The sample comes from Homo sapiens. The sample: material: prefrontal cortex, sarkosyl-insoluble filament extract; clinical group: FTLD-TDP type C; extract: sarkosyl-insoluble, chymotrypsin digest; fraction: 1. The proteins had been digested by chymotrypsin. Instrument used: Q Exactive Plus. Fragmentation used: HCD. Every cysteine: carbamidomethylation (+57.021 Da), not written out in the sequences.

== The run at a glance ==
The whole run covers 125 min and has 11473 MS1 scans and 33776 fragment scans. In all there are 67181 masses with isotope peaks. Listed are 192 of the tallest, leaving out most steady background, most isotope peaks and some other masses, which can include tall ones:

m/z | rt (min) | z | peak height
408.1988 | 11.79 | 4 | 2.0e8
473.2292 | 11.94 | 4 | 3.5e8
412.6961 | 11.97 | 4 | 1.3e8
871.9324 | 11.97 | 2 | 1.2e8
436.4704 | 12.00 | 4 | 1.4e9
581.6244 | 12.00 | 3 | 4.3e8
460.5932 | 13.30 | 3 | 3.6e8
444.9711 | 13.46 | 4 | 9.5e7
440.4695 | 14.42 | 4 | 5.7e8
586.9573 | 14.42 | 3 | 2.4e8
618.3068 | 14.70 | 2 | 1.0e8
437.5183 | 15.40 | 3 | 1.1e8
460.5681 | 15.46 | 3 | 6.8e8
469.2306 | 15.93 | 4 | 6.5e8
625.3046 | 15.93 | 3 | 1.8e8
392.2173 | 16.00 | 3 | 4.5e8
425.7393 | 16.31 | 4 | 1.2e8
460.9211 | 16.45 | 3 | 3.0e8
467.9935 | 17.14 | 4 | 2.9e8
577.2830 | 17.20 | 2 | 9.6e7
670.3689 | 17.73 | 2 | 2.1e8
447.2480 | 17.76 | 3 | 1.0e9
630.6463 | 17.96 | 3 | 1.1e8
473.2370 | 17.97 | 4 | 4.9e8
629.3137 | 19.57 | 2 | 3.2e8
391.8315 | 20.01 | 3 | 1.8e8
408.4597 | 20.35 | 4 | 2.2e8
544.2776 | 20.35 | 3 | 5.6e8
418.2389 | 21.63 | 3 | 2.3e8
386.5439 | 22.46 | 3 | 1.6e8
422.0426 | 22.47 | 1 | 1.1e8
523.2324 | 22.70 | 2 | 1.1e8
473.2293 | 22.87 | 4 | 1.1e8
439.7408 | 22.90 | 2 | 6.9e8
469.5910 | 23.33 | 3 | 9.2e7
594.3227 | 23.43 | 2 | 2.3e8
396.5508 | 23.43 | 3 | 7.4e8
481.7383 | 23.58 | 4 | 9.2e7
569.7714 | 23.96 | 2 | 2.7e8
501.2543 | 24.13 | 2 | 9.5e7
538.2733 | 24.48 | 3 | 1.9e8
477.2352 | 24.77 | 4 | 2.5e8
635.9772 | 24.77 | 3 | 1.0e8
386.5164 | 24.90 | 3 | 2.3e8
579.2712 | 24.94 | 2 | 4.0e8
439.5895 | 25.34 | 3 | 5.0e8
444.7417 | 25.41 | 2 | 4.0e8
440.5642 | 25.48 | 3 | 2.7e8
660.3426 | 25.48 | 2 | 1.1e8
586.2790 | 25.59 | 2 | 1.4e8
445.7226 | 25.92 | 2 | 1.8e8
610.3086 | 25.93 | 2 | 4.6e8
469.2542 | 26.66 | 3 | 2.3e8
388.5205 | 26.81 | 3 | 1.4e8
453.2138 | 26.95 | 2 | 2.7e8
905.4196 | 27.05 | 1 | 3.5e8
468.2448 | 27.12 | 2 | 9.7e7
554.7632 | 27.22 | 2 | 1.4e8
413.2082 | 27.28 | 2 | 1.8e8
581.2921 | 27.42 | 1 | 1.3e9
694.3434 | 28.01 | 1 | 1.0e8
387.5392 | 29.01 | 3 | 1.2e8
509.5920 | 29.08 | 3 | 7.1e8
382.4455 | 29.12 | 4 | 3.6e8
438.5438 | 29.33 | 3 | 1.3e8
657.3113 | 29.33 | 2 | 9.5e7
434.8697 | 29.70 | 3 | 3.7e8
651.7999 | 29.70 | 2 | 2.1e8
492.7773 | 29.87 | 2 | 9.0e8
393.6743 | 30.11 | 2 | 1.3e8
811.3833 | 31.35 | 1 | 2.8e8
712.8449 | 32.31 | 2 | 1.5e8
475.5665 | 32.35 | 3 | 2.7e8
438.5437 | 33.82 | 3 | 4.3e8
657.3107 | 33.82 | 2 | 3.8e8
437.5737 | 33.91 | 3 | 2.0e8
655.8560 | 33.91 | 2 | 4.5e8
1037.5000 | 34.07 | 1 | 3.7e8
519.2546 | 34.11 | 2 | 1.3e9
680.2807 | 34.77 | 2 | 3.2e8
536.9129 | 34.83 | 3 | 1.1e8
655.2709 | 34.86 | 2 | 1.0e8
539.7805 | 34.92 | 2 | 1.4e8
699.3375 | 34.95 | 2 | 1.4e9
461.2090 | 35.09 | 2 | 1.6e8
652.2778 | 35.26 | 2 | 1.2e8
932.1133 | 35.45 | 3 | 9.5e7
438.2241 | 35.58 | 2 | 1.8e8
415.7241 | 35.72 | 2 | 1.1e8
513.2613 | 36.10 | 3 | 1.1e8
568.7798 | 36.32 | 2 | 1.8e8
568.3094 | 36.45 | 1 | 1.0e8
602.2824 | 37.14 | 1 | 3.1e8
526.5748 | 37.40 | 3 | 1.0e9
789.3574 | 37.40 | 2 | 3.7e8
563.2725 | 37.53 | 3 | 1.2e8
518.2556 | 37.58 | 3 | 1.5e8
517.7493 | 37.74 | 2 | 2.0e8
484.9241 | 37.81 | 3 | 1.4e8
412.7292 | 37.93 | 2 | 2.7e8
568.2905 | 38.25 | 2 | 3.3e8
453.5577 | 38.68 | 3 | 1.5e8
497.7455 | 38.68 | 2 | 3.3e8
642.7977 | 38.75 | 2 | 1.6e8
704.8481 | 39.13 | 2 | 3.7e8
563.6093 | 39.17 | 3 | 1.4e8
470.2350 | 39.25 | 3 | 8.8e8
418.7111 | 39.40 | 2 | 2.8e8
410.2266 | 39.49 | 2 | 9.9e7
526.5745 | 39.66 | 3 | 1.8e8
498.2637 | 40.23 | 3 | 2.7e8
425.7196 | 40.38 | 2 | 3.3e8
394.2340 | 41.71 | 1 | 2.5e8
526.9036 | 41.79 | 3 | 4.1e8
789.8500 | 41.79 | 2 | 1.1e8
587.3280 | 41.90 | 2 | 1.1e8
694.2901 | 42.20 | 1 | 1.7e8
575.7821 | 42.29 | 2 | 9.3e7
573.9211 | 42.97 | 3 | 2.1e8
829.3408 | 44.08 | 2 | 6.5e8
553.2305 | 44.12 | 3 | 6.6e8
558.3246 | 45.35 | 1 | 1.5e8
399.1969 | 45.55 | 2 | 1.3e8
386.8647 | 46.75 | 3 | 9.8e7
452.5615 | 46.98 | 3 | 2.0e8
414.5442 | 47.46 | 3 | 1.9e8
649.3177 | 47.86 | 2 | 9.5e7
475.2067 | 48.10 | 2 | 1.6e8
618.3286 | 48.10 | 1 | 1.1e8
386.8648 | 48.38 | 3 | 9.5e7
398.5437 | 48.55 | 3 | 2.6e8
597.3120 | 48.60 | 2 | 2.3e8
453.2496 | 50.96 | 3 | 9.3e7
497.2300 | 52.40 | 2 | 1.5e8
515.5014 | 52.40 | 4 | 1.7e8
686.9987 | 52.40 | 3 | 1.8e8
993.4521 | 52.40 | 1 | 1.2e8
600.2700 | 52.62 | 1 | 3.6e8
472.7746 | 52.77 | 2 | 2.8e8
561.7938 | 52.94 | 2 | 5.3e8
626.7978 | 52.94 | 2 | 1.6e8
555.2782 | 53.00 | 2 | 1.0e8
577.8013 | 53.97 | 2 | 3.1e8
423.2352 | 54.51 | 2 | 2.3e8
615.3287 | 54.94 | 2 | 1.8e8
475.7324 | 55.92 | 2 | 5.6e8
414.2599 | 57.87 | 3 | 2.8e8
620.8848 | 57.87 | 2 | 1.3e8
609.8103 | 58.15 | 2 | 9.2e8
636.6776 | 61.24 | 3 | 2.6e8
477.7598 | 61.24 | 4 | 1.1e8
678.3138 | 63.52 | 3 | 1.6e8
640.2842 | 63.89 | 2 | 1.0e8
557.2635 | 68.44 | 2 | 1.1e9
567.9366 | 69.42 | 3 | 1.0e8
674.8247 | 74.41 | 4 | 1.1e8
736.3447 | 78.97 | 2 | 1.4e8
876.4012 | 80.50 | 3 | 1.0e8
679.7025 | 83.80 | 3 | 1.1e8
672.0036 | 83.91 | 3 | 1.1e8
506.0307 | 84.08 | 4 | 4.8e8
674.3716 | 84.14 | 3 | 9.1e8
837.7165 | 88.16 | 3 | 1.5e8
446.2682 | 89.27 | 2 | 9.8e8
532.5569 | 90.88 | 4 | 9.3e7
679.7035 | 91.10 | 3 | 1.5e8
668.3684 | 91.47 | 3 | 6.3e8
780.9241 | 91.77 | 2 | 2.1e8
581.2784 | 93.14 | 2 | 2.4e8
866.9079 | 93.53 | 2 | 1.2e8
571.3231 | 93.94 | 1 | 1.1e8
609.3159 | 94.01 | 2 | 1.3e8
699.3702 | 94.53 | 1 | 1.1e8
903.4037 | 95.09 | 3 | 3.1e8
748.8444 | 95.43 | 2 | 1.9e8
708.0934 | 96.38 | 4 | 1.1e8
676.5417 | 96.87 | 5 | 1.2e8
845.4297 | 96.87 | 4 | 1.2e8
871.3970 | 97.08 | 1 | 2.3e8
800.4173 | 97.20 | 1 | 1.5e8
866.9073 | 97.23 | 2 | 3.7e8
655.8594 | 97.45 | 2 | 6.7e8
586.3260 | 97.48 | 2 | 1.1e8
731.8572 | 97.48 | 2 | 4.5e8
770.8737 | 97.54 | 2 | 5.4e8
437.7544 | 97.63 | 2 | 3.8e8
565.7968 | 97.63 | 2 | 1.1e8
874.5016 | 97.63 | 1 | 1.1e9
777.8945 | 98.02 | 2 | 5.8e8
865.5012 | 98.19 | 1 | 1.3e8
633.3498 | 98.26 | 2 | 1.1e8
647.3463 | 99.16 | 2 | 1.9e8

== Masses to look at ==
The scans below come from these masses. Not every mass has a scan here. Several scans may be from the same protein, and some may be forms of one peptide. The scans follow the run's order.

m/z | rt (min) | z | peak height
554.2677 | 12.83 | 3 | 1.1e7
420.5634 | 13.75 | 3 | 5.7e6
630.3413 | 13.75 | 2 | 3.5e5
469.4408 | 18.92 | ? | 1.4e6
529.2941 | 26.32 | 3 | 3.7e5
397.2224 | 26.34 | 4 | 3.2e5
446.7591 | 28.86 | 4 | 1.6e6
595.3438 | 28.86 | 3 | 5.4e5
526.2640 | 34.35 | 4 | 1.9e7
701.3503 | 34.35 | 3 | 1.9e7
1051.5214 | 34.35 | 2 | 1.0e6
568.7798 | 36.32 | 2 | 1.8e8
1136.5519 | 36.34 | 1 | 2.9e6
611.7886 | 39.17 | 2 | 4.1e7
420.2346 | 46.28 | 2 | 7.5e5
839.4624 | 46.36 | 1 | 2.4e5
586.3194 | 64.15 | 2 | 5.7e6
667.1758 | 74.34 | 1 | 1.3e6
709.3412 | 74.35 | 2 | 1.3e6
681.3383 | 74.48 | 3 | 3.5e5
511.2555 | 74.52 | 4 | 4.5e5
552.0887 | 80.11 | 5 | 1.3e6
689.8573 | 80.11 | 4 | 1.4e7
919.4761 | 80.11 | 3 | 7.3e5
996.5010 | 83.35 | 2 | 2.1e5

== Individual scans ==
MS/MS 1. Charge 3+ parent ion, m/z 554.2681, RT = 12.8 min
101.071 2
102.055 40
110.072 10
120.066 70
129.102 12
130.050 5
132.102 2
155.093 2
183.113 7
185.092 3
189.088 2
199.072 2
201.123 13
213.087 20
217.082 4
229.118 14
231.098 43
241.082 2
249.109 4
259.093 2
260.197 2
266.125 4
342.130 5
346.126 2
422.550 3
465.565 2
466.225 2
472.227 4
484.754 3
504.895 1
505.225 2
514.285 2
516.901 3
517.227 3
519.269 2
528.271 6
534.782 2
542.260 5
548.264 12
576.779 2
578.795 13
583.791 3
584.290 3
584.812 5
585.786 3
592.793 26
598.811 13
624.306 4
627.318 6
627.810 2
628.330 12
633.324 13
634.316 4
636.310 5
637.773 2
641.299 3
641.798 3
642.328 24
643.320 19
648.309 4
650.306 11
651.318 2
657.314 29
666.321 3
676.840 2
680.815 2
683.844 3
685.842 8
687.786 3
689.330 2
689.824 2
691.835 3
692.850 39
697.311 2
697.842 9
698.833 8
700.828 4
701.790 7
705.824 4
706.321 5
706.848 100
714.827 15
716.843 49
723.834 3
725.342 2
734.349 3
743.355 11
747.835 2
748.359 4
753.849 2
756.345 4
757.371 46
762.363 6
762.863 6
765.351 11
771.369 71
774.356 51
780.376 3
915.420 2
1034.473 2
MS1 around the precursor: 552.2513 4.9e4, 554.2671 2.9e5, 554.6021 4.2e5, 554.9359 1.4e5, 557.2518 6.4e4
Identified fragments: 101.071 -> imm. Q, 102.055 -> y1-18, 120.066 -> y1, 189.088 -> int TS, 199.072 -> int SE-18, 201.123 -> a2, 217.082 -> int SE, 229.118 -> b2, 231.098 -> y2-18, 241.082 -> int EE-18, 249.109 -> y2, 259.093 -> int EE, 346.126 -> int SEE, 534.782 -> b10^2, 548.264 -> precursor-18^3, 598.811 -> b11^2, 624.306 -> y11^2, 627.318 -> b6, 633.324 -> b12-18^2, 642.328 -> b12^2, 697.842 -> b13-18^2, 706.848 -> b13^2, 716.843 -> y13^2, 762.363 -> b14-18^2, 762.863 -> b14-17^2, 765.351 -> y14-18^2, 771.369 -> b14^2, 774.356 -> y14^2, 1034.473 -> y9
Proposed peptides:
1) IDGQGRPRTSQSEET (0.99)
From: Calcium/calmodulin-dependent protein kinase type II subunit beta (CAMK2B, Q13554) (or a close relative)

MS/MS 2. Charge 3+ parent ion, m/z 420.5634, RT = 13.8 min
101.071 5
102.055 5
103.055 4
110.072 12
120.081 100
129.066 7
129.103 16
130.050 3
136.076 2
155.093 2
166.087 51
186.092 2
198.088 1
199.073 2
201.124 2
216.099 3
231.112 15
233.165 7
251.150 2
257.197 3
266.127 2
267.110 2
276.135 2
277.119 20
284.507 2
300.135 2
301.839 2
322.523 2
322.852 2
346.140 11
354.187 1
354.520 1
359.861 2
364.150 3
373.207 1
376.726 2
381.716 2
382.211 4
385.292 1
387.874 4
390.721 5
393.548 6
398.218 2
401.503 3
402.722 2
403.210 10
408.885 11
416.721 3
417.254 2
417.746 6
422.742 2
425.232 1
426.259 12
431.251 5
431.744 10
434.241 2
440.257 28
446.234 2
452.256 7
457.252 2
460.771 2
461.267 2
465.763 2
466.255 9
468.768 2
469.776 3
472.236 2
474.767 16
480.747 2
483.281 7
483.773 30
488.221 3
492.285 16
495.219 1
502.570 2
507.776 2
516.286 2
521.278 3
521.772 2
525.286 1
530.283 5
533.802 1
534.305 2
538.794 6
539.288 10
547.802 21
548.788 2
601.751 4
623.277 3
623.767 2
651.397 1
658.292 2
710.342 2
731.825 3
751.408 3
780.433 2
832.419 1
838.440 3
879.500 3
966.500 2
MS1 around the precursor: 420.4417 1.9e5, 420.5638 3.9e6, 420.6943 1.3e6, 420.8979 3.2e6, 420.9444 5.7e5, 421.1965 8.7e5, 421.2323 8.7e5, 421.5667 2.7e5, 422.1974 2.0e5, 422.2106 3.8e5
Identified fragments: 101.071 -> imm. Q, 102.055 -> imm. E, 110.072 -> imm. H, 120.081 -> imm. F, 129.103 -> b2^2, 166.087 -> y1, 198.088 -> int SQ-18, 216.099 -> int SQ, 257.197 -> b2, 267.110 -> int HE, 276.135 -> y2-18, 277.119 -> y2-17, 364.150 -> y3-17, 381.716 -> b6-18^2, 382.211 -> b6-17^2, 385.292 -> b3, 390.721 -> b6^2, 431.251 -> b7-18^2, 431.744 -> b7-17^2, 440.257 -> b7^2, 474.767 -> b8-18^2, 483.773 -> b8^2, 495.219 -> int HEEV, 538.794 -> b9-18^2, 539.288 -> b9-17^2, 547.802 -> b9^2, 651.397 -> b5, 780.433 -> b6, 879.500 -> b7
Proposed peptides:
1) KKKHEEVSQF (0.99)
From: Ermin (ERMN, Q8TAM6)

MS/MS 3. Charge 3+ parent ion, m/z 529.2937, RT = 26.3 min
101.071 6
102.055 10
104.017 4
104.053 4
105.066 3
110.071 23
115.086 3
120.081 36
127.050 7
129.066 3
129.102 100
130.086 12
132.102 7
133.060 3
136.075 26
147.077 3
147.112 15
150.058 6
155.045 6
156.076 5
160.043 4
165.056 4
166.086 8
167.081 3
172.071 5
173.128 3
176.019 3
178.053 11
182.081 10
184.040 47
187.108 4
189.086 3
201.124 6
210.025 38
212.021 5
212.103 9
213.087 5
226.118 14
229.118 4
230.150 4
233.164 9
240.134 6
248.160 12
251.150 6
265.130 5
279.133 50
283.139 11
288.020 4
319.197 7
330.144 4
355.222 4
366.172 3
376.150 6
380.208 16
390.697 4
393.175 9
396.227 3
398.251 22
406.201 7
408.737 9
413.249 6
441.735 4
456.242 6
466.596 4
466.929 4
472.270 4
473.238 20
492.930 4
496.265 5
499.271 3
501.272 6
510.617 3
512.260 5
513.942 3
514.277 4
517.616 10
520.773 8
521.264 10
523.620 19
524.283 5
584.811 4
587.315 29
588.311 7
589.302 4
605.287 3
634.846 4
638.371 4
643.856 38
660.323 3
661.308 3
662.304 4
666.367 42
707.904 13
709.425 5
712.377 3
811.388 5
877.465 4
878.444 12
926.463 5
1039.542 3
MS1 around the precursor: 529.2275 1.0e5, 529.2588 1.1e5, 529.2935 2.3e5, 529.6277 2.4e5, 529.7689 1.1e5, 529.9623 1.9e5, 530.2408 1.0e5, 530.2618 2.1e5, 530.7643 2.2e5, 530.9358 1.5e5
Identified fragments: 101.071 -> imm. Q, 102.055 -> imm. E, 129.102 -> y1-18, 130.086 -> y1-17, 147.112 -> y1, 155.045 -> b2-17, 172.071 -> b2, 201.124 -> y4-17^2, 230.150 -> y2-18, 248.160 -> y2, 283.139 -> b3-17, 319.197 -> y3, 396.227 -> b4-17, 408.737 -> y7^2, 413.249 -> b4, 472.270 -> y12^3, 512.260 -> b9-17^2, 520.773 -> b9^2, 523.620 -> precursor-17^3, 584.811 -> b10^2, 587.315 -> y10^2, 634.846 -> y11-18^2, 643.856 -> y11^2, 707.904 -> y12^2
Proposed peptides:
1) GNKIDLENRQVATK (0.99)
From: Ras-related protein Rab-7a (RAB7A, P51149)

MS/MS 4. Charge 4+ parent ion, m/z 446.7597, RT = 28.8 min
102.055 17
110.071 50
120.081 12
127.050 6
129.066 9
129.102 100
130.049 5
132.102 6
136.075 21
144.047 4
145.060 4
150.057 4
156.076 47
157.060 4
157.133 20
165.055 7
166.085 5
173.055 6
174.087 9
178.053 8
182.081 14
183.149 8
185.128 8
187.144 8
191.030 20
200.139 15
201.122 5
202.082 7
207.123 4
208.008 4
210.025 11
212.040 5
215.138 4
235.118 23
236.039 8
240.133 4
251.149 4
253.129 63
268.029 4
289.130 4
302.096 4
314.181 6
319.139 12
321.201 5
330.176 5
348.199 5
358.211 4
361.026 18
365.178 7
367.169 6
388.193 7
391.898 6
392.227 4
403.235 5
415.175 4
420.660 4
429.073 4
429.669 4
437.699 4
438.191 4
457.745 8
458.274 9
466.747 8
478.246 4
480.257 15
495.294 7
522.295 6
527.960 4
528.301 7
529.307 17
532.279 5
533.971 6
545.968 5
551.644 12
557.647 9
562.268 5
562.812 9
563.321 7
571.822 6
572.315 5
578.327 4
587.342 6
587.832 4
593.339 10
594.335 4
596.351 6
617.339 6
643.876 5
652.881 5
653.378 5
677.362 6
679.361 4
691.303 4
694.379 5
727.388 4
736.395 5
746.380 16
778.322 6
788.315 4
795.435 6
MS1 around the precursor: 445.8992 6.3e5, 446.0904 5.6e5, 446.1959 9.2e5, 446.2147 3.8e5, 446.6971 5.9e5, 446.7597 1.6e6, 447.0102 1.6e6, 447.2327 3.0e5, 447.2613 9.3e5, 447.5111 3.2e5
Identified fragments: 110.071 -> imm. H, 156.076 -> y1, 157.133 -> a2, 185.128 -> b2, 235.118 -> y2-18, 253.129 -> y2, 314.181 -> int AKN, 330.176 -> int KNS, 348.199 -> int PIH, 367.169 -> y3, 457.745 -> y8-18^2, 458.274 -> int KNSK, 466.747 -> y8^2, 480.257 -> y4, 495.294 -> b9^2, 533.971 -> y14^3, 557.647 -> y15^3, 562.812 -> y10-18^2, 571.822 -> y10^2, 587.342 -> b11-18^2, 587.832 -> b11-17^2, 593.339 -> y5, 596.351 -> b11^2, 643.876 -> b12-18^2, 652.881 -> b12^2, 653.378 -> b12^2 isotope, 677.362 -> y6-17, 694.379 -> y6, 727.388 -> y13-18^2, 736.395 -> y13^2, 795.435 -> y7
Proposed peptides:
1) LAKNSKPIHTTILNPH (0.99)
From: Calcium/calmodulin-dependent protein kinase type II subunit beta (CAMK2B, Q13554)

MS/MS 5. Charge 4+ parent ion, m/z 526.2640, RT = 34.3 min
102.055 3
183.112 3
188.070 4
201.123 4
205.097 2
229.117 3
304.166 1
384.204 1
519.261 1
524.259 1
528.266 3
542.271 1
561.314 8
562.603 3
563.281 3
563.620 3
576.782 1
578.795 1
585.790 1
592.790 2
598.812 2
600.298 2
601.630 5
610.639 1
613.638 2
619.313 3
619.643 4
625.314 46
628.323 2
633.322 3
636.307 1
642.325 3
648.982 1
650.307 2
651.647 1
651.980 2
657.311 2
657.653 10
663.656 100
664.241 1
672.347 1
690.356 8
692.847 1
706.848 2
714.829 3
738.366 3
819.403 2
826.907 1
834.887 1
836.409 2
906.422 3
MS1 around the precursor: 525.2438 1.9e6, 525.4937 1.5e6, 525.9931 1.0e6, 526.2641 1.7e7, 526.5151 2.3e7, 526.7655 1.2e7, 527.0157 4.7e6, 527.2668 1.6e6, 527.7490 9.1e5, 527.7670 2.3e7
Against scan 1, the neutral mass is about 441.24 Da heavier. The peaks in common include scan 1's b2, b11^2, b12^2 and b13^2. Moved by the same mass: scan 1's y1 to 561.314 (y4 here), y2 to 690.356 (y5 here).
Identified fragments: 102.055 -> imm. E, 201.123 -> a2, 205.097 -> y1, 229.117 -> b2, 304.166 -> y2, 561.314 -> y4, 563.620 -> y14^3, 598.812 -> b11^2, 600.298 -> b16^3, 625.314 -> y16^3, 633.322 -> b17^3, 642.325 -> b12^2, 663.656 -> y17^3, 672.347 -> y5-18, 690.356 -> y5, 706.848 -> b13^2, 738.366 -> y12^2, 819.403 -> y6, 836.409 -> y14-17^2, 906.422 -> y7
Proposed peptides:
1) IDGQGRPRTSQSEETRVW (0.99)
From: Calcium/calmodulin-dependent protein kinase type II subunit beta (CAMK2B, Q13554) (or a close relative)

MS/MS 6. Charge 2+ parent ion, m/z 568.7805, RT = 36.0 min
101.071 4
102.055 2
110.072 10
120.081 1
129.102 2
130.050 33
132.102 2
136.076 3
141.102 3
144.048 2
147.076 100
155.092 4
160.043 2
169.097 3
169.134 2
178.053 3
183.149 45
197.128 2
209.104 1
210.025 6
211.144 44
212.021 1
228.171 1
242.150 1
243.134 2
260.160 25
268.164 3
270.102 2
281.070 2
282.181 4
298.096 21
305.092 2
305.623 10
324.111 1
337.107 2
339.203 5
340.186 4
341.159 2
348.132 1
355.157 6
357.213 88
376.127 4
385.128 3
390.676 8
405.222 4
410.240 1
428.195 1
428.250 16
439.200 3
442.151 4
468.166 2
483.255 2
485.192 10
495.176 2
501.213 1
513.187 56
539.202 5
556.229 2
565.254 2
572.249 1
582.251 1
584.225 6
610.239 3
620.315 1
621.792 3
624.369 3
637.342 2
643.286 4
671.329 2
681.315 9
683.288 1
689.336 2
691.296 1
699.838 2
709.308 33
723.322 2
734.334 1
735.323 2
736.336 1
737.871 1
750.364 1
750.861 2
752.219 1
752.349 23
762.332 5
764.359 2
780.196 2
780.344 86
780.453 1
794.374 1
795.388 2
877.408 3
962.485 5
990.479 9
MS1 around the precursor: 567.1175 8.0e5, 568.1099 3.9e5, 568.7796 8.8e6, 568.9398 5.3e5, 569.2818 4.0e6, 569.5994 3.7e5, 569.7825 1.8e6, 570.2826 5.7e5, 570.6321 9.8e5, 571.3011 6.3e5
Identified fragments: 101.071 -> imm. Q, 110.072 -> imm. H, 130.050 -> y1-17, 141.102 -> int AP-28, 147.076 -> y1, 169.097 -> int AP, 169.134 -> int PV-28, 183.149 -> int PL-28, 197.128 -> int PV, 211.144 -> int PL, 242.150 -> y2-18, 243.134 -> y2-17, 260.160 -> y2, 268.164 -> int APV, 270.102 -> a2, 282.181 -> int APL, 298.096 -> b2, 305.092 -> int CSG, 305.623 -> b6^2, 339.203 -> y3-18, 340.186 -> y3-17, 355.157 -> b7^2, 357.213 -> y3, 376.127 -> int CSGA, 385.128 -> b3, 390.676 -> b8^2, 410.240 -> y4-18, 428.250 -> y4, 439.200 -> b9^2, 442.151 -> b4, 485.192 -> a5, 495.176 -> b5-18, 513.187 -> b5, 610.239 -> b6, 624.369 -> y6, 681.315 -> a7, 691.296 -> b7-18, 709.308 -> b7, 752.349 -> a8, 762.332 -> b8-18, 780.344 -> b8, 962.485 -> a10, 990.479 -> b10
Proposed peptides:
1) HCSGAPVAPLQ (0.99)
From: Calcium/calmodulin-dependent protein kinase type II subunit beta (CAMK2B, Q13554)

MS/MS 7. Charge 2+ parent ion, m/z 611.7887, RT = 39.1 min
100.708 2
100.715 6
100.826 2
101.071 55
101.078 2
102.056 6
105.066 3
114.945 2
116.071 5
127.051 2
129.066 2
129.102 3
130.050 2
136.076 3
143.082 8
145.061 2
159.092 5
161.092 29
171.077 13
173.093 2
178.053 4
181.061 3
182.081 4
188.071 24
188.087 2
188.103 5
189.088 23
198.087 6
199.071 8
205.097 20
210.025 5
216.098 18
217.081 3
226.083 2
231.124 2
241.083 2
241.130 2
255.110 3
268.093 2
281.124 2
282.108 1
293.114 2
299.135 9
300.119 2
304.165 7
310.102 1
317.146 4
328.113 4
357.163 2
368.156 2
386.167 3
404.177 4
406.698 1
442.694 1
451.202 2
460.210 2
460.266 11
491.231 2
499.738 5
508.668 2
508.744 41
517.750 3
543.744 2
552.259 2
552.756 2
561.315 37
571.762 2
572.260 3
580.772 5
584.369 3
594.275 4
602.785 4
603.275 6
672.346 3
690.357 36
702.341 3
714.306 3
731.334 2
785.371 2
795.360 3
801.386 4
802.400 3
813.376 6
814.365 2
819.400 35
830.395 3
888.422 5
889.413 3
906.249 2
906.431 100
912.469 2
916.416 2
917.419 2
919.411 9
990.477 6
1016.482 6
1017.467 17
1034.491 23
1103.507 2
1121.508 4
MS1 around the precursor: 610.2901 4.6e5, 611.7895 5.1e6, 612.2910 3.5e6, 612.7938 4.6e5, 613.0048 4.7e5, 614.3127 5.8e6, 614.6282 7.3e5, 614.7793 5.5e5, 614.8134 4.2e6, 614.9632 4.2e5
Against scan 5, the neutral mass is about 879.46 Da lighter. The peaks in common include scan 5's y1, y2, y4, y5, y6 and y7.
Identified fragments: 101.071 -> imm. Q, 102.056 -> imm. E, 159.092 -> imm. W, 161.092 -> a2, 171.077 -> b2-18, 188.103 -> int SQ-28, 189.088 -> b2, 198.087 -> int SQ-18, 199.071 -> int SE-18, 205.097 -> y1, 216.098 -> int SQ, 217.081 -> int SE, 299.135 -> b3-18, 300.119 -> b3-17, 304.165 -> y2, 317.146 -> b3, 386.167 -> b4-18, 404.177 -> b4, 451.202 -> b8-18^2, 460.210 -> b8^2, 460.266 -> y3, 508.744 -> y8-18^2, 517.750 -> y8^2, 552.259 -> y9-18^2, 552.756 -> y9-17^2, 561.315 -> y4, 602.785 -> precursor-18^2, 603.275 -> precursor-17^2, 672.346 -> y5-18, 690.357 -> y5, 801.386 -> y6-18, 819.400 -> y6, 888.422 -> y7-18, 889.413 -> y7-17, 906.431 -> y7, 919.411 -> b8, 1016.482 -> y8-18, 1017.467 -> y8-17, 1034.491 -> y8, 1103.507 -> y9-18
Proposed peptides:
1) TSQSEETRVW (0.99)
From: Calcium/calmodulin-dependent protein kinase type II subunit beta (CAMK2B, Q13554) (or a close relative)

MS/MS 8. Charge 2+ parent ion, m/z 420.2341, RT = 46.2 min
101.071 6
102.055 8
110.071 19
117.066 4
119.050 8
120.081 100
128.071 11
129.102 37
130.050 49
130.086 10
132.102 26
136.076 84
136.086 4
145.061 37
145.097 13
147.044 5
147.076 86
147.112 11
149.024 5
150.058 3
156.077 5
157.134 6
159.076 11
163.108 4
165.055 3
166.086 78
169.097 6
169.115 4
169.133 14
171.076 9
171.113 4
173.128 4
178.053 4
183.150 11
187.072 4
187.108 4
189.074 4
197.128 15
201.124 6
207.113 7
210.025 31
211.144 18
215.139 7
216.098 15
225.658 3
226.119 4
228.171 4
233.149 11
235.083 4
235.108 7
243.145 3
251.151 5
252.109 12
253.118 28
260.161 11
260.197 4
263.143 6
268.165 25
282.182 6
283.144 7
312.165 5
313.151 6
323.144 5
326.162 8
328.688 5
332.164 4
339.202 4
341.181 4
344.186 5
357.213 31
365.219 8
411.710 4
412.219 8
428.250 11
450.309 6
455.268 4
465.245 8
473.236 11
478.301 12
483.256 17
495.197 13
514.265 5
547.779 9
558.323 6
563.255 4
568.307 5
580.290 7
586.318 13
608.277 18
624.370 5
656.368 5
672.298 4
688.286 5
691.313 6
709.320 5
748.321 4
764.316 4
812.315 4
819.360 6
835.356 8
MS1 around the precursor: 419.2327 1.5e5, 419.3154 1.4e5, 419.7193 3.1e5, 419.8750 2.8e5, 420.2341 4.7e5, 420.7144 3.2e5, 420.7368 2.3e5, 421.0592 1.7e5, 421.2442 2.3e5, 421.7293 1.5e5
Against scan 6, the neutral mass is about 297.09 Da lighter. The peaks in common include that scan's y1, y2, y3, y4 and y6. Moved by the same mass: scan 6's b4 to 145.061 (b2 here), b5 to 216.098 (b3 here), b6 to 313.151 (b4 here), b7 to 412.219 (b5 here), b8 to 483.256 (b6 here).
Identified fragments: 101.071 -> imm. Q, 117.066 -> a2, 130.050 -> y1-17, 145.061 -> b2, 147.076 -> y1, 216.098 -> b3, 226.119 -> int GAP, 260.161 -> y2, 268.165 -> int APV, 282.182 -> int APL, 313.151 -> b4, 339.202 -> y3-18, 357.213 -> y3, 365.219 -> int PVAP, 412.219 -> b5, 428.250 -> y4, 465.245 -> b6-18, 478.301 -> int PVAPL, 483.256 -> b6, 624.370 -> y6
Proposed peptides:
1) SGAPVAPLQ (0.99)
From: Calcium/calmodulin-dependent protein kinase type II subunit beta (CAMK2B, Q13554)

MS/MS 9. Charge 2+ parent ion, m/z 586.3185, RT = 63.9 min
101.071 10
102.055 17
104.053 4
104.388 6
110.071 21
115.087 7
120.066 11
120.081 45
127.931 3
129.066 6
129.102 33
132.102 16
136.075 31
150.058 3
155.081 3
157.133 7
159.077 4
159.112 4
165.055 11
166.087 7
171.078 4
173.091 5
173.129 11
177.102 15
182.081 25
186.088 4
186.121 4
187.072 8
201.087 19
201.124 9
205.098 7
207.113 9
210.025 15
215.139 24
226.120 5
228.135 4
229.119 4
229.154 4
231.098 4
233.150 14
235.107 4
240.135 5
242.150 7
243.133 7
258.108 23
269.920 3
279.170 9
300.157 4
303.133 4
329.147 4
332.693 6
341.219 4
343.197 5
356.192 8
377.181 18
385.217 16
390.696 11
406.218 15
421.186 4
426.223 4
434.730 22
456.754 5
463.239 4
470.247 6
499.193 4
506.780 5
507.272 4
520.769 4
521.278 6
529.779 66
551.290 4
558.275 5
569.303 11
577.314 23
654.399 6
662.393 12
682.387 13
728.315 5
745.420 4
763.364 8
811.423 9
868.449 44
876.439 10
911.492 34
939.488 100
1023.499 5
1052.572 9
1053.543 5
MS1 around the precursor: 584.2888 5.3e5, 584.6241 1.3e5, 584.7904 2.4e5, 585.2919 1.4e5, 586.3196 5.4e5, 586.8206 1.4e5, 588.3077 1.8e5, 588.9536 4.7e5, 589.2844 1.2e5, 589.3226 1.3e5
Identified fragments: 102.055 -> y1-18, 120.066 -> y1, 215.139 -> y2-18, 233.150 -> y2, 242.150 -> int GAL, 258.108 -> int EGA, 300.157 -> int LEG, 332.693 -> b6-18^2, 343.197 -> y4-18, 385.217 -> b3, 406.218 -> b7^2, 434.730 -> b8^2, 470.247 -> b9^2, 551.290 -> b5-18, 569.303 -> b5, 577.314 -> precursor-18^2, 682.387 -> b6, 811.423 -> b7, 868.449 -> b8, 911.492 -> a9, 939.488 -> b9, 1052.572 -> b10
Proposed peptides:
1) RVEPSLEGALT (0.99)
From: Ermin (ERMN, Q8TAM6)

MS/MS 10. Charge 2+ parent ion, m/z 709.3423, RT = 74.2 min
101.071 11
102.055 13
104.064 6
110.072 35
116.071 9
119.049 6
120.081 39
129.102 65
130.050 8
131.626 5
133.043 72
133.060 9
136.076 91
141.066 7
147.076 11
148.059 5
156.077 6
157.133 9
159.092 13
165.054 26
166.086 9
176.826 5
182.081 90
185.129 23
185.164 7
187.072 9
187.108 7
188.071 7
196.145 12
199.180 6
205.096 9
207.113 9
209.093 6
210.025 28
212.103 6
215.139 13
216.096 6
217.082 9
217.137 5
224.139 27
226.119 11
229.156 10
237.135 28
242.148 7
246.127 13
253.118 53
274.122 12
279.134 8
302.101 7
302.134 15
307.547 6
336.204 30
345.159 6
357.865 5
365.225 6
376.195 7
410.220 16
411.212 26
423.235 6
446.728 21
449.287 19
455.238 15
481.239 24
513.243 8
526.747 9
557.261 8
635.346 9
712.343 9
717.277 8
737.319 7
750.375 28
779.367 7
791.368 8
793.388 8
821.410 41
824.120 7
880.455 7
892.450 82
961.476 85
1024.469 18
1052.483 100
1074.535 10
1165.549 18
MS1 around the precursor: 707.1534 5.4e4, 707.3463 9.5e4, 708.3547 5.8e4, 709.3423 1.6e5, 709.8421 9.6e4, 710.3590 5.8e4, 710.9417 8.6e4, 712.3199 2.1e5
Identified fragments: 102.055 -> imm. E, 110.072 -> imm. H, 133.043 -> imm. C(cam), 136.076 -> imm. Y, 157.133 -> int IA-28, 182.081 -> y1, 185.129 -> int IA, 187.072 -> int GE, 237.135 -> b2, 246.127 -> int CI-28, 253.118 -> y2, 274.122 -> int CI, 336.204 -> b3, 345.159 -> int ACI, 411.212 -> b8^2, 446.728 -> b9^2, 449.287 -> b4, 526.747 -> b10^2, 635.346 -> b6, 750.375 -> b7, 821.410 -> b8, 892.450 -> b9, 1052.483 -> b10, 1165.549 -> b11
Proposed peptides:
1) VHVIGEDAACIAY (0.99)
From: Calcium/calmodulin-dependent protein kinase type II subunit beta (CAMK2B, Q13554) (or a close relative)

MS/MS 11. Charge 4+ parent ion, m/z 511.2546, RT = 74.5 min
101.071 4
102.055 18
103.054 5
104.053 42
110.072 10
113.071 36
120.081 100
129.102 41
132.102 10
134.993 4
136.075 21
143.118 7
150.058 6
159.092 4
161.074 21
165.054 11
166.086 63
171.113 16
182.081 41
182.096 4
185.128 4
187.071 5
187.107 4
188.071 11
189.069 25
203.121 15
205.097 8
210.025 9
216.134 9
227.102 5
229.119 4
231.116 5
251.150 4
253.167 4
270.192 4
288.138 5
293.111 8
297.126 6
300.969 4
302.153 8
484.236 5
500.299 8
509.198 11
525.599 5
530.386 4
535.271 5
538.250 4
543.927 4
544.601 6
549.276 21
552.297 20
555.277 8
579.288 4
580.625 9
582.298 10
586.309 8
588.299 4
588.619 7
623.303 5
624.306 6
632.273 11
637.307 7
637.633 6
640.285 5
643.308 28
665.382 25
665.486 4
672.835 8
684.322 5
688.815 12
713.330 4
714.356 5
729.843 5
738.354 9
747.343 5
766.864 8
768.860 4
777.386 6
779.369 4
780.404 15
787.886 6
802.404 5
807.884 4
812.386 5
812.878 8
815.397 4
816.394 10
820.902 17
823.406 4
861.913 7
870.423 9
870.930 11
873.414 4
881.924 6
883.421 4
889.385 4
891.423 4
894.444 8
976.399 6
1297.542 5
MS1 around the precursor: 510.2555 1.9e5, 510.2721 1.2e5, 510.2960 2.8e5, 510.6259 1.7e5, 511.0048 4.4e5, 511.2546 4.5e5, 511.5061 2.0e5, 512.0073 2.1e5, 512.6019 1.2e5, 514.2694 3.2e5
Identified fragments: 102.055 -> imm. E, 104.053 -> imm. M, 120.081 -> imm. F, 143.118 -> a2, 161.074 -> int GM-28, 166.086 -> y1, 171.113 -> b2, 187.107 -> int VS, 189.069 -> int GM, 203.121 -> int MV-28, 216.134 -> int SK, 229.119 -> int DI, 231.116 -> int MV, 270.192 -> int IR, 288.138 -> int GMV, 297.126 -> y2, 302.153 -> b3, 500.299 -> int IRVM, 535.271 -> y4-17, 549.276 -> b14^3, 552.297 -> y4, 580.625 -> y14^3, 582.298 -> b15^3, 624.306 -> y15^3, 640.285 -> y10-18^2, 643.308 -> y16^3, 665.382 -> y5, 688.815 -> b12^2, 713.330 -> y11^2, 768.860 -> y12-17^2, 777.386 -> y12^2, 780.404 -> y6, 812.386 -> y13-17^2, 820.902 -> y13^2, 823.406 -> b14^2, 861.913 -> y14-17^2, 870.423 -> y14^2, 870.930 -> y14^2 isotope, 894.444 -> y7, 1297.542 -> y10
Proposed peptides:
1) IGMVSKKCNENDIRVMF picked at isotope +1 (0.99)
From: CUGBP Elav-like family member 2 (CELF2, O95319)

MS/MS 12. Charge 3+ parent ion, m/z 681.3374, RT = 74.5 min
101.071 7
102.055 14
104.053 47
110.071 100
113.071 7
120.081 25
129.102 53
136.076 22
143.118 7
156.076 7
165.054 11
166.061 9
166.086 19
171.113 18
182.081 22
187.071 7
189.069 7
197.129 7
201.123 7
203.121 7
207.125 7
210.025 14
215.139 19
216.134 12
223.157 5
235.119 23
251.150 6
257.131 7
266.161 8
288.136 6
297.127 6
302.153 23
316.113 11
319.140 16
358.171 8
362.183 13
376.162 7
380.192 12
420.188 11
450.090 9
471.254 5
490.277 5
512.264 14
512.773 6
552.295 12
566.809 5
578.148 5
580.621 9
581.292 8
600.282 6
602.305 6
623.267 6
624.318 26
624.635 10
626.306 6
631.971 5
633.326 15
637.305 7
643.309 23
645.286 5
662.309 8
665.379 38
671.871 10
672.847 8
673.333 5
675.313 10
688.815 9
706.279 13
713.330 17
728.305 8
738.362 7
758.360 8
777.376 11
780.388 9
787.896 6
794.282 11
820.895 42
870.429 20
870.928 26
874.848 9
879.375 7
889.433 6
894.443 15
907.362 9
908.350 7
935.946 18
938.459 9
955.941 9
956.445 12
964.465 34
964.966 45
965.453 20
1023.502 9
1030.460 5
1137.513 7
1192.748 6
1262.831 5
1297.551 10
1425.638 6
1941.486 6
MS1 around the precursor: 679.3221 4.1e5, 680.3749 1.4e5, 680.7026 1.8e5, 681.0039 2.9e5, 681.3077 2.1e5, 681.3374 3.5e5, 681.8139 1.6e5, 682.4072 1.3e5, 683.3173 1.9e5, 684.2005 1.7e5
Identified fragments: 102.055 -> imm. E, 104.053 -> imm. M, 120.081 -> imm. F, 143.118 -> a2, 166.086 -> y1, 171.113 -> b2, 288.136 -> int GMV, 297.127 -> y2, 302.153 -> b3, 552.295 -> y4, 580.621 -> y14^3, 643.309 -> y16^3, 665.379 -> y5, 688.815 -> b12^2, 713.330 -> y11^2, 777.376 -> y12^2, 820.895 -> y13^2, 870.429 -> y14^2, 870.928 -> y14^2 isotope, 894.443 -> y7, 935.946 -> y15^2, 938.459 -> b16^2, 955.941 -> y16-17^2, 956.445 -> y16-17^2 isotope, 964.465 -> y16^2, 964.966 -> y16^2 isotope, 1023.502 -> y8, 1137.513 -> y9, 1297.551 -> y10, 1425.638 -> y11
Proposed peptides:
1) IGMVSKKCNENDIRVMF picked at isotope +1 (0.99)
From: CUGBP Elav-like family member 2 (CELF2, O95319)

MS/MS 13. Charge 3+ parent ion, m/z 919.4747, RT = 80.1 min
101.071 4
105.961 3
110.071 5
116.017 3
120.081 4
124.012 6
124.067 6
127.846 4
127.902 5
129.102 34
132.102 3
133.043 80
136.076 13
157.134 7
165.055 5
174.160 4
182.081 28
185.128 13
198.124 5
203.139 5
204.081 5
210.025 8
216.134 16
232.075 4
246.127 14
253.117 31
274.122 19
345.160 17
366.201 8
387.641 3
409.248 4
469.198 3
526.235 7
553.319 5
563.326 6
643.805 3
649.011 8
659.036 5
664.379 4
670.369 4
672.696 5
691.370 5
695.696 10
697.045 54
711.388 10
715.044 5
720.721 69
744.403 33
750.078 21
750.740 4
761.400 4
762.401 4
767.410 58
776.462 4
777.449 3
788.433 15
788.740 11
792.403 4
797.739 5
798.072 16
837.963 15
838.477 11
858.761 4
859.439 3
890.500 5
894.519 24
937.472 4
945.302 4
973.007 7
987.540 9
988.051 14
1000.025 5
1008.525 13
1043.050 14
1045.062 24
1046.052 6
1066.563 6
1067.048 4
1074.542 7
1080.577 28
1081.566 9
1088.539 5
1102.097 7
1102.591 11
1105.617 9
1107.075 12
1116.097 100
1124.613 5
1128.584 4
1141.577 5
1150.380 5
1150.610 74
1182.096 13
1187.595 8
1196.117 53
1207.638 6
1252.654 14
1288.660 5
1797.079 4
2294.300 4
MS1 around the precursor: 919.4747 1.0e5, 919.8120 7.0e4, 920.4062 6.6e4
Compared with scan 10, the neutral mass is about 1338.73 Da heavier. The peaks in common include that scan's y1 and y2. Shifted by that mass, divided by the ion's charge: scan 10's b8^2 to 1080.577 (b20^2 here), b9^2 to 1116.097 (b21^2 here), b10^2 to 1196.117 (b22^2 here).
Identified fragments: 110.071 -> imm. H, 133.043 -> imm. C(cam), 136.076 -> imm. Y, 182.081 -> y1, 198.124 -> b2-18, 216.134 -> b2, 253.117 -> y2, 345.160 -> int ACI, 366.201 -> y3, 409.248 -> b4-17, 526.235 -> y4, 553.319 -> b10^2, 563.326 -> b5, 664.379 -> b6, 670.369 -> b12^2, 711.388 -> b13-17^2, 788.433 -> b14^2, 837.963 -> b15^2, 894.519 -> b16^2, 987.540 -> b18^2, 1045.062 -> b19^2, 1080.577 -> b20^2, 1088.539 -> y20-18^2, 1105.617 -> b10, 1107.075 -> b21-18^2, 1116.097 -> b21^2, 1187.595 -> b22-17^2, 1196.117 -> b22^2, 1252.654 -> b23^2
Proposed peptides:
1) SKPIHTTILNPHVHVIGEDAACIAY (0.99)
From: Calcium/calmodulin-dependent protein kinase type II subunit beta (CAMK2B, Q13554) (or a close relative)

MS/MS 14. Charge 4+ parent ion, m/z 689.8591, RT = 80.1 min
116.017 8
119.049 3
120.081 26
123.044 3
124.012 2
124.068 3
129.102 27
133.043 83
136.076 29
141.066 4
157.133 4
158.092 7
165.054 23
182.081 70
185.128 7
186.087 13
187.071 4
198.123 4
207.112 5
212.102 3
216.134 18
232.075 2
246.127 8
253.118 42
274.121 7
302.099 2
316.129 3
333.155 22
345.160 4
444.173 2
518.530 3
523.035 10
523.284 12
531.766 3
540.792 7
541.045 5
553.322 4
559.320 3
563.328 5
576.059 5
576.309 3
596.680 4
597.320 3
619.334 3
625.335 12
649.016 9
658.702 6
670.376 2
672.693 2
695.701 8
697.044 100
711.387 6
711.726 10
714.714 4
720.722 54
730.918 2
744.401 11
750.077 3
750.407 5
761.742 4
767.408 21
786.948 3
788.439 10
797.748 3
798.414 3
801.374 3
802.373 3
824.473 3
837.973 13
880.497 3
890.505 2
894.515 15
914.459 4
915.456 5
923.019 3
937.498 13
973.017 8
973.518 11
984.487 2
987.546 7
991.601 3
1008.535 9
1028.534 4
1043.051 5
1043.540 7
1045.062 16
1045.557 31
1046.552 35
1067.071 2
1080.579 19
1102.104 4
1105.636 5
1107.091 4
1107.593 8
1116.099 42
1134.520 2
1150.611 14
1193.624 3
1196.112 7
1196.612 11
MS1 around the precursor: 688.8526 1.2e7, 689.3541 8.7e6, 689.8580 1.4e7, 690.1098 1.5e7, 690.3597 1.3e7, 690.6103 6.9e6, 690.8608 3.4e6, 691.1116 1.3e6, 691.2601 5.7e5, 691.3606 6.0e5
Same neutral mass as scan 13, in a different charge state and at about the same time. The peaks in common include scan 13's b16^2, b18^2, b19^2, b20^2, b21^2, b22^2, y1 and y2.
Identified fragments: 133.043 -> imm. C(cam), 136.076 -> imm. Y, 157.133 -> int IA-28, 182.081 -> y1, 185.128 -> int IA, 187.071 -> int GE, 198.123 -> b2-18, 212.102 -> int NP, 216.134 -> b2, 232.075 -> int AC, 246.127 -> int CI-28, 253.118 -> y2, 274.121 -> int CI, 302.099 -> int GED, 345.160 -> int ACI, 553.322 -> b10^2, 563.328 -> b5, 596.680 -> b16^3, 658.702 -> b18^3, 670.376 -> b12^2, 697.044 -> b19^3, 720.722 -> b20^3, 744.401 -> b21^3, 788.439 -> b14^2, 797.748 -> b22^3, 837.973 -> b15^2, 894.515 -> b16^2, 923.019 -> b17^2, 987.546 -> b18^2, 991.601 -> b9, 1045.062 -> b19^2, 1045.557 -> b19^2 isotope, 1080.579 -> b20^2, 1105.636 -> b10, 1107.091 -> b21-18^2, 1107.593 -> b21-17^2, 1116.099 -> b21^2, 1196.112 -> b22^2, 1196.612 -> b22^2 isotope
Proposed peptides:
1) SKPIHTTILNPHVHVIGEDAACIAY (0.99)
From: Calcium/calmodulin-dependent protein kinase type II subunit beta (CAMK2B, Q13554) (or a close relative)

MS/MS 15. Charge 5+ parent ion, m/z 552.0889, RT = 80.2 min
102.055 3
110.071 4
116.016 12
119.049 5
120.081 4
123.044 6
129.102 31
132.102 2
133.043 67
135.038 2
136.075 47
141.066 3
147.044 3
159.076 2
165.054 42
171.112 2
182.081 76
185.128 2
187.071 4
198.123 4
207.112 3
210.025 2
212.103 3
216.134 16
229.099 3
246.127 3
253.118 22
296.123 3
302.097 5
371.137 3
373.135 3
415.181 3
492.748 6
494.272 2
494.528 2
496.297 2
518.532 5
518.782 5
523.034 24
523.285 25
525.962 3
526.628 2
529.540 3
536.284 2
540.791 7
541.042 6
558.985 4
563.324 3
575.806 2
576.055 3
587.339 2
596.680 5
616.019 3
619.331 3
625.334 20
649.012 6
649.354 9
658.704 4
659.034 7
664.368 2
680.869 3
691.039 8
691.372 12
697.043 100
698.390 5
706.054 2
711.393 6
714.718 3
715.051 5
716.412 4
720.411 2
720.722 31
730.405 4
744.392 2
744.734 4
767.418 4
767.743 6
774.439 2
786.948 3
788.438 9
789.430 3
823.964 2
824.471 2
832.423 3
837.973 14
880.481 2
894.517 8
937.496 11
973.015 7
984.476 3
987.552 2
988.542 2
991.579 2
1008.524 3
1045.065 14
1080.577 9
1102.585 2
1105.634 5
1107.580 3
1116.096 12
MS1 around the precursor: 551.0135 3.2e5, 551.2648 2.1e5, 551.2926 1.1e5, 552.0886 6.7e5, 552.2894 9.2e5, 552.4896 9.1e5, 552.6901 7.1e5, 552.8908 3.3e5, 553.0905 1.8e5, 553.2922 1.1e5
Same neutral mass as scan 14, in a different charge state and at about the same time. Recurring here: scan 14's b19^2, b19^3, b20^2, b20^3, b21^2, b21^3, y1 and y2.
Identified fragments: 102.055 -> imm. E, 110.071 -> imm. H, 133.043 -> imm. C(cam), 136.075 -> imm. Y, 159.076 -> int GE-28, 171.112 -> int IG, 182.081 -> y1, 185.128 -> int IA, 187.071 -> int GE, 198.123 -> b2-18, 212.103 -> int NP, 216.134 -> b2, 253.118 -> y2, 302.097 -> int GED, 373.135 -> int GEDA, 415.181 -> int IGED, 496.297 -> b9^2, 525.962 -> b14^3, 558.985 -> b15^3, 563.324 -> b5, 596.680 -> b16^3, 658.704 -> b18^3, 659.034 -> b18^3 isotope, 664.368 -> b6, 697.043 -> b19^3, 711.393 -> b13-17^2, 720.722 -> b20^3, 744.392 -> b21^3, 788.438 -> b14^2, 837.973 -> b15^2, 894.517 -> b16^2, 987.552 -> b18^2, 1045.065 -> b19^2, 1080.577 -> b20^2, 1105.634 -> b10, 1107.580 -> b21-17^2, 1116.096 -> b21^2
Proposed peptides:
1) SKPIHTTILNPHVHVIGEDAACIAY (0.99)
From: Calcium/calmodulin-dependent protein kinase type II subunit beta (CAMK2B, Q13554) (or a close relative)

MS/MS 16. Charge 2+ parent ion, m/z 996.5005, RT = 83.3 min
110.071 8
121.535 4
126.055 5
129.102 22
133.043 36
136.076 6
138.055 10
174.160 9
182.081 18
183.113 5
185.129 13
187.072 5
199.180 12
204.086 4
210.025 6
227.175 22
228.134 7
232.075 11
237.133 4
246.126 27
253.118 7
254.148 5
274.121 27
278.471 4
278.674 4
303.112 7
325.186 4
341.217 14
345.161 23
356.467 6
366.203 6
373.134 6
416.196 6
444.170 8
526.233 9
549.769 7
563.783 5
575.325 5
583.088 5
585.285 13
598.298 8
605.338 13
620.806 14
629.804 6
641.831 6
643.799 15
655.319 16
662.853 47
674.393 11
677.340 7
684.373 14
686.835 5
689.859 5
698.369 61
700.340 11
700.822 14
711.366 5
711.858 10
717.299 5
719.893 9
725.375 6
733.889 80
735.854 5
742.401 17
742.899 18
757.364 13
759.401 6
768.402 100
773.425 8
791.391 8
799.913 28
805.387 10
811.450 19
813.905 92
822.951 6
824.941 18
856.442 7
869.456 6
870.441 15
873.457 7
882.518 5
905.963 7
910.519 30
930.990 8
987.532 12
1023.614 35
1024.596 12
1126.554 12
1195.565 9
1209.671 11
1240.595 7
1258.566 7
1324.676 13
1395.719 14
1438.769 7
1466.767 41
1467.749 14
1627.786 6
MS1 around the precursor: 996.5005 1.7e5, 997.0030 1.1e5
Relative to scan 10, the neutral mass is about 574.32 Da heavier. The peaks in common include scan 10's y1 and y2. Shifted by that mass: that scan's b2 to 811.450 (b7 here), b3 to 910.519 (b8 here), b4 to 1023.614 (b9 here), b6 to 1209.671 (b11 here), b7 to 1324.676 (b12 here).
Identified fragments: 110.071 -> imm. H, 133.043 -> imm. C(cam), 136.076 -> imm. Y, 182.081 -> y1, 185.129 -> int IA, 187.072 -> int GE, 199.180 -> a2, 227.175 -> b2, 228.134 -> int LN, 232.075 -> int AC, 237.133 -> int HV, 246.126 -> int CI-28, 253.118 -> y2, 274.121 -> int CI, 303.112 -> int AAC, 325.186 -> int LNP, 341.217 -> b3, 345.161 -> int ACI, 366.203 -> y3, 373.134 -> int GEDA, 416.196 -> int AACI, 526.233 -> y4, 575.325 -> b5, 605.338 -> b11^2, 662.853 -> b12^2, 674.393 -> b6, 689.859 -> b13-17^2, 698.369 -> b13^2, 700.340 -> y13-18^2, 725.375 -> b14-17^2, 733.889 -> b14^2, 805.387 -> b15-17^2, 811.450 -> b7, 813.905 -> b15^2, 870.441 -> b16^2, 905.963 -> b17^2, 910.519 -> b8, 1023.614 -> b9, 1209.671 -> b11, 1324.676 -> b12, 1395.719 -> b13, 1438.769 -> a14, 1466.767 -> b14
Proposed peptides:
1) ILNPHVHVIGEDAACIAY (0.99)
From: Calcium/calmodulin-dependent protein kinase type II subunit beta (CAMK2B, Q13554) (or a close relative)

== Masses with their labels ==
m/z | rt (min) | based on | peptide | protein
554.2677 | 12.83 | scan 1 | IDGQGRPRTSQSEET | CAMK2B (or a close relative)
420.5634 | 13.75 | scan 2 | KKKHEEVSQF | ERMN
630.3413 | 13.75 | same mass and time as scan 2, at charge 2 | KKKHEEVSQF | ERMN
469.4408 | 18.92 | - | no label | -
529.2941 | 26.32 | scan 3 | GNKIDLENRQVATK | RAB7A
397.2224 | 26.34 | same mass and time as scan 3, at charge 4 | GNKIDLENRQVATK | RAB7A
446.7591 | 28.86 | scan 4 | LAKNSKPIHTTILNPH | CAMK2B
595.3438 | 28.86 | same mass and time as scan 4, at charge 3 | LAKNSKPIHTTILNPH | CAMK2B
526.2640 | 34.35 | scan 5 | IDGQGRPRTSQSEETRVW | CAMK2B (or a close relative)
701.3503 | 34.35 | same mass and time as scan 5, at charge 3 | IDGQGRPRTSQSEETRVW | CAMK2B (or a close relative)
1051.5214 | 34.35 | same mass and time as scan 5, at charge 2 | IDGQGRPRTSQSEETRVW | CAMK2B (or a close relative)
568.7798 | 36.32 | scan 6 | HCSGAPVAPLQ | CAMK2B
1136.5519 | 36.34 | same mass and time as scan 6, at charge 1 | HCSGAPVAPLQ | CAMK2B
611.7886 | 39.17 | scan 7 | TSQSEETRVW | CAMK2B (or a close relative)
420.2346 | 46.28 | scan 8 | SGAPVAPLQ | CAMK2B
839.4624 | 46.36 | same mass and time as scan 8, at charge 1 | SGAPVAPLQ | CAMK2B
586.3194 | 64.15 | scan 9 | RVEPSLEGALT | ERMN
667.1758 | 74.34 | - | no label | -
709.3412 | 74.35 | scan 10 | VHVIGEDAACIAY | CAMK2B (or a close relative)
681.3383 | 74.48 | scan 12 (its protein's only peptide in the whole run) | IGMVSKKCNENDIRVMF picked at isotope +1 | CELF2 (rests on one peptide)
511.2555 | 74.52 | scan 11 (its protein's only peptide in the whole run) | IGMVSKKCNENDIRVMF picked at isotope +1 | CELF2 (rests on one peptide)
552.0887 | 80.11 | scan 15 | SKPIHTTILNPHVHVIGEDAACIAY | CAMK2B (or a close relative)
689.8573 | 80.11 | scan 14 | SKPIHTTILNPHVHVIGEDAACIAY | CAMK2B (or a close relative)
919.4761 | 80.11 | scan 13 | SKPIHTTILNPHVHVIGEDAACIAY | CAMK2B (or a close relative)
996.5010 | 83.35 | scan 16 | ILNPHVHVIGEDAACIAY | CAMK2B (or a close relative)

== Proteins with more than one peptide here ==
- Scans 1, 4, 5, 6, 7, 8, 10, 13, 14, 15 and 16: 9 peptides of Calcium/calmodulin-dependent protein kinase type II subunit beta (CAMK2B, Q13554). These scans cover residues 591-619, 626-643 and 656-666 of its 666 residues. 6 of the peptides could also come from a close relative.
- Scans 2 and 9: 2 peptides of Ermin (ERMN, Q8TAM6). These scans cover residues 44-54 and 207-216 of its 284 residues.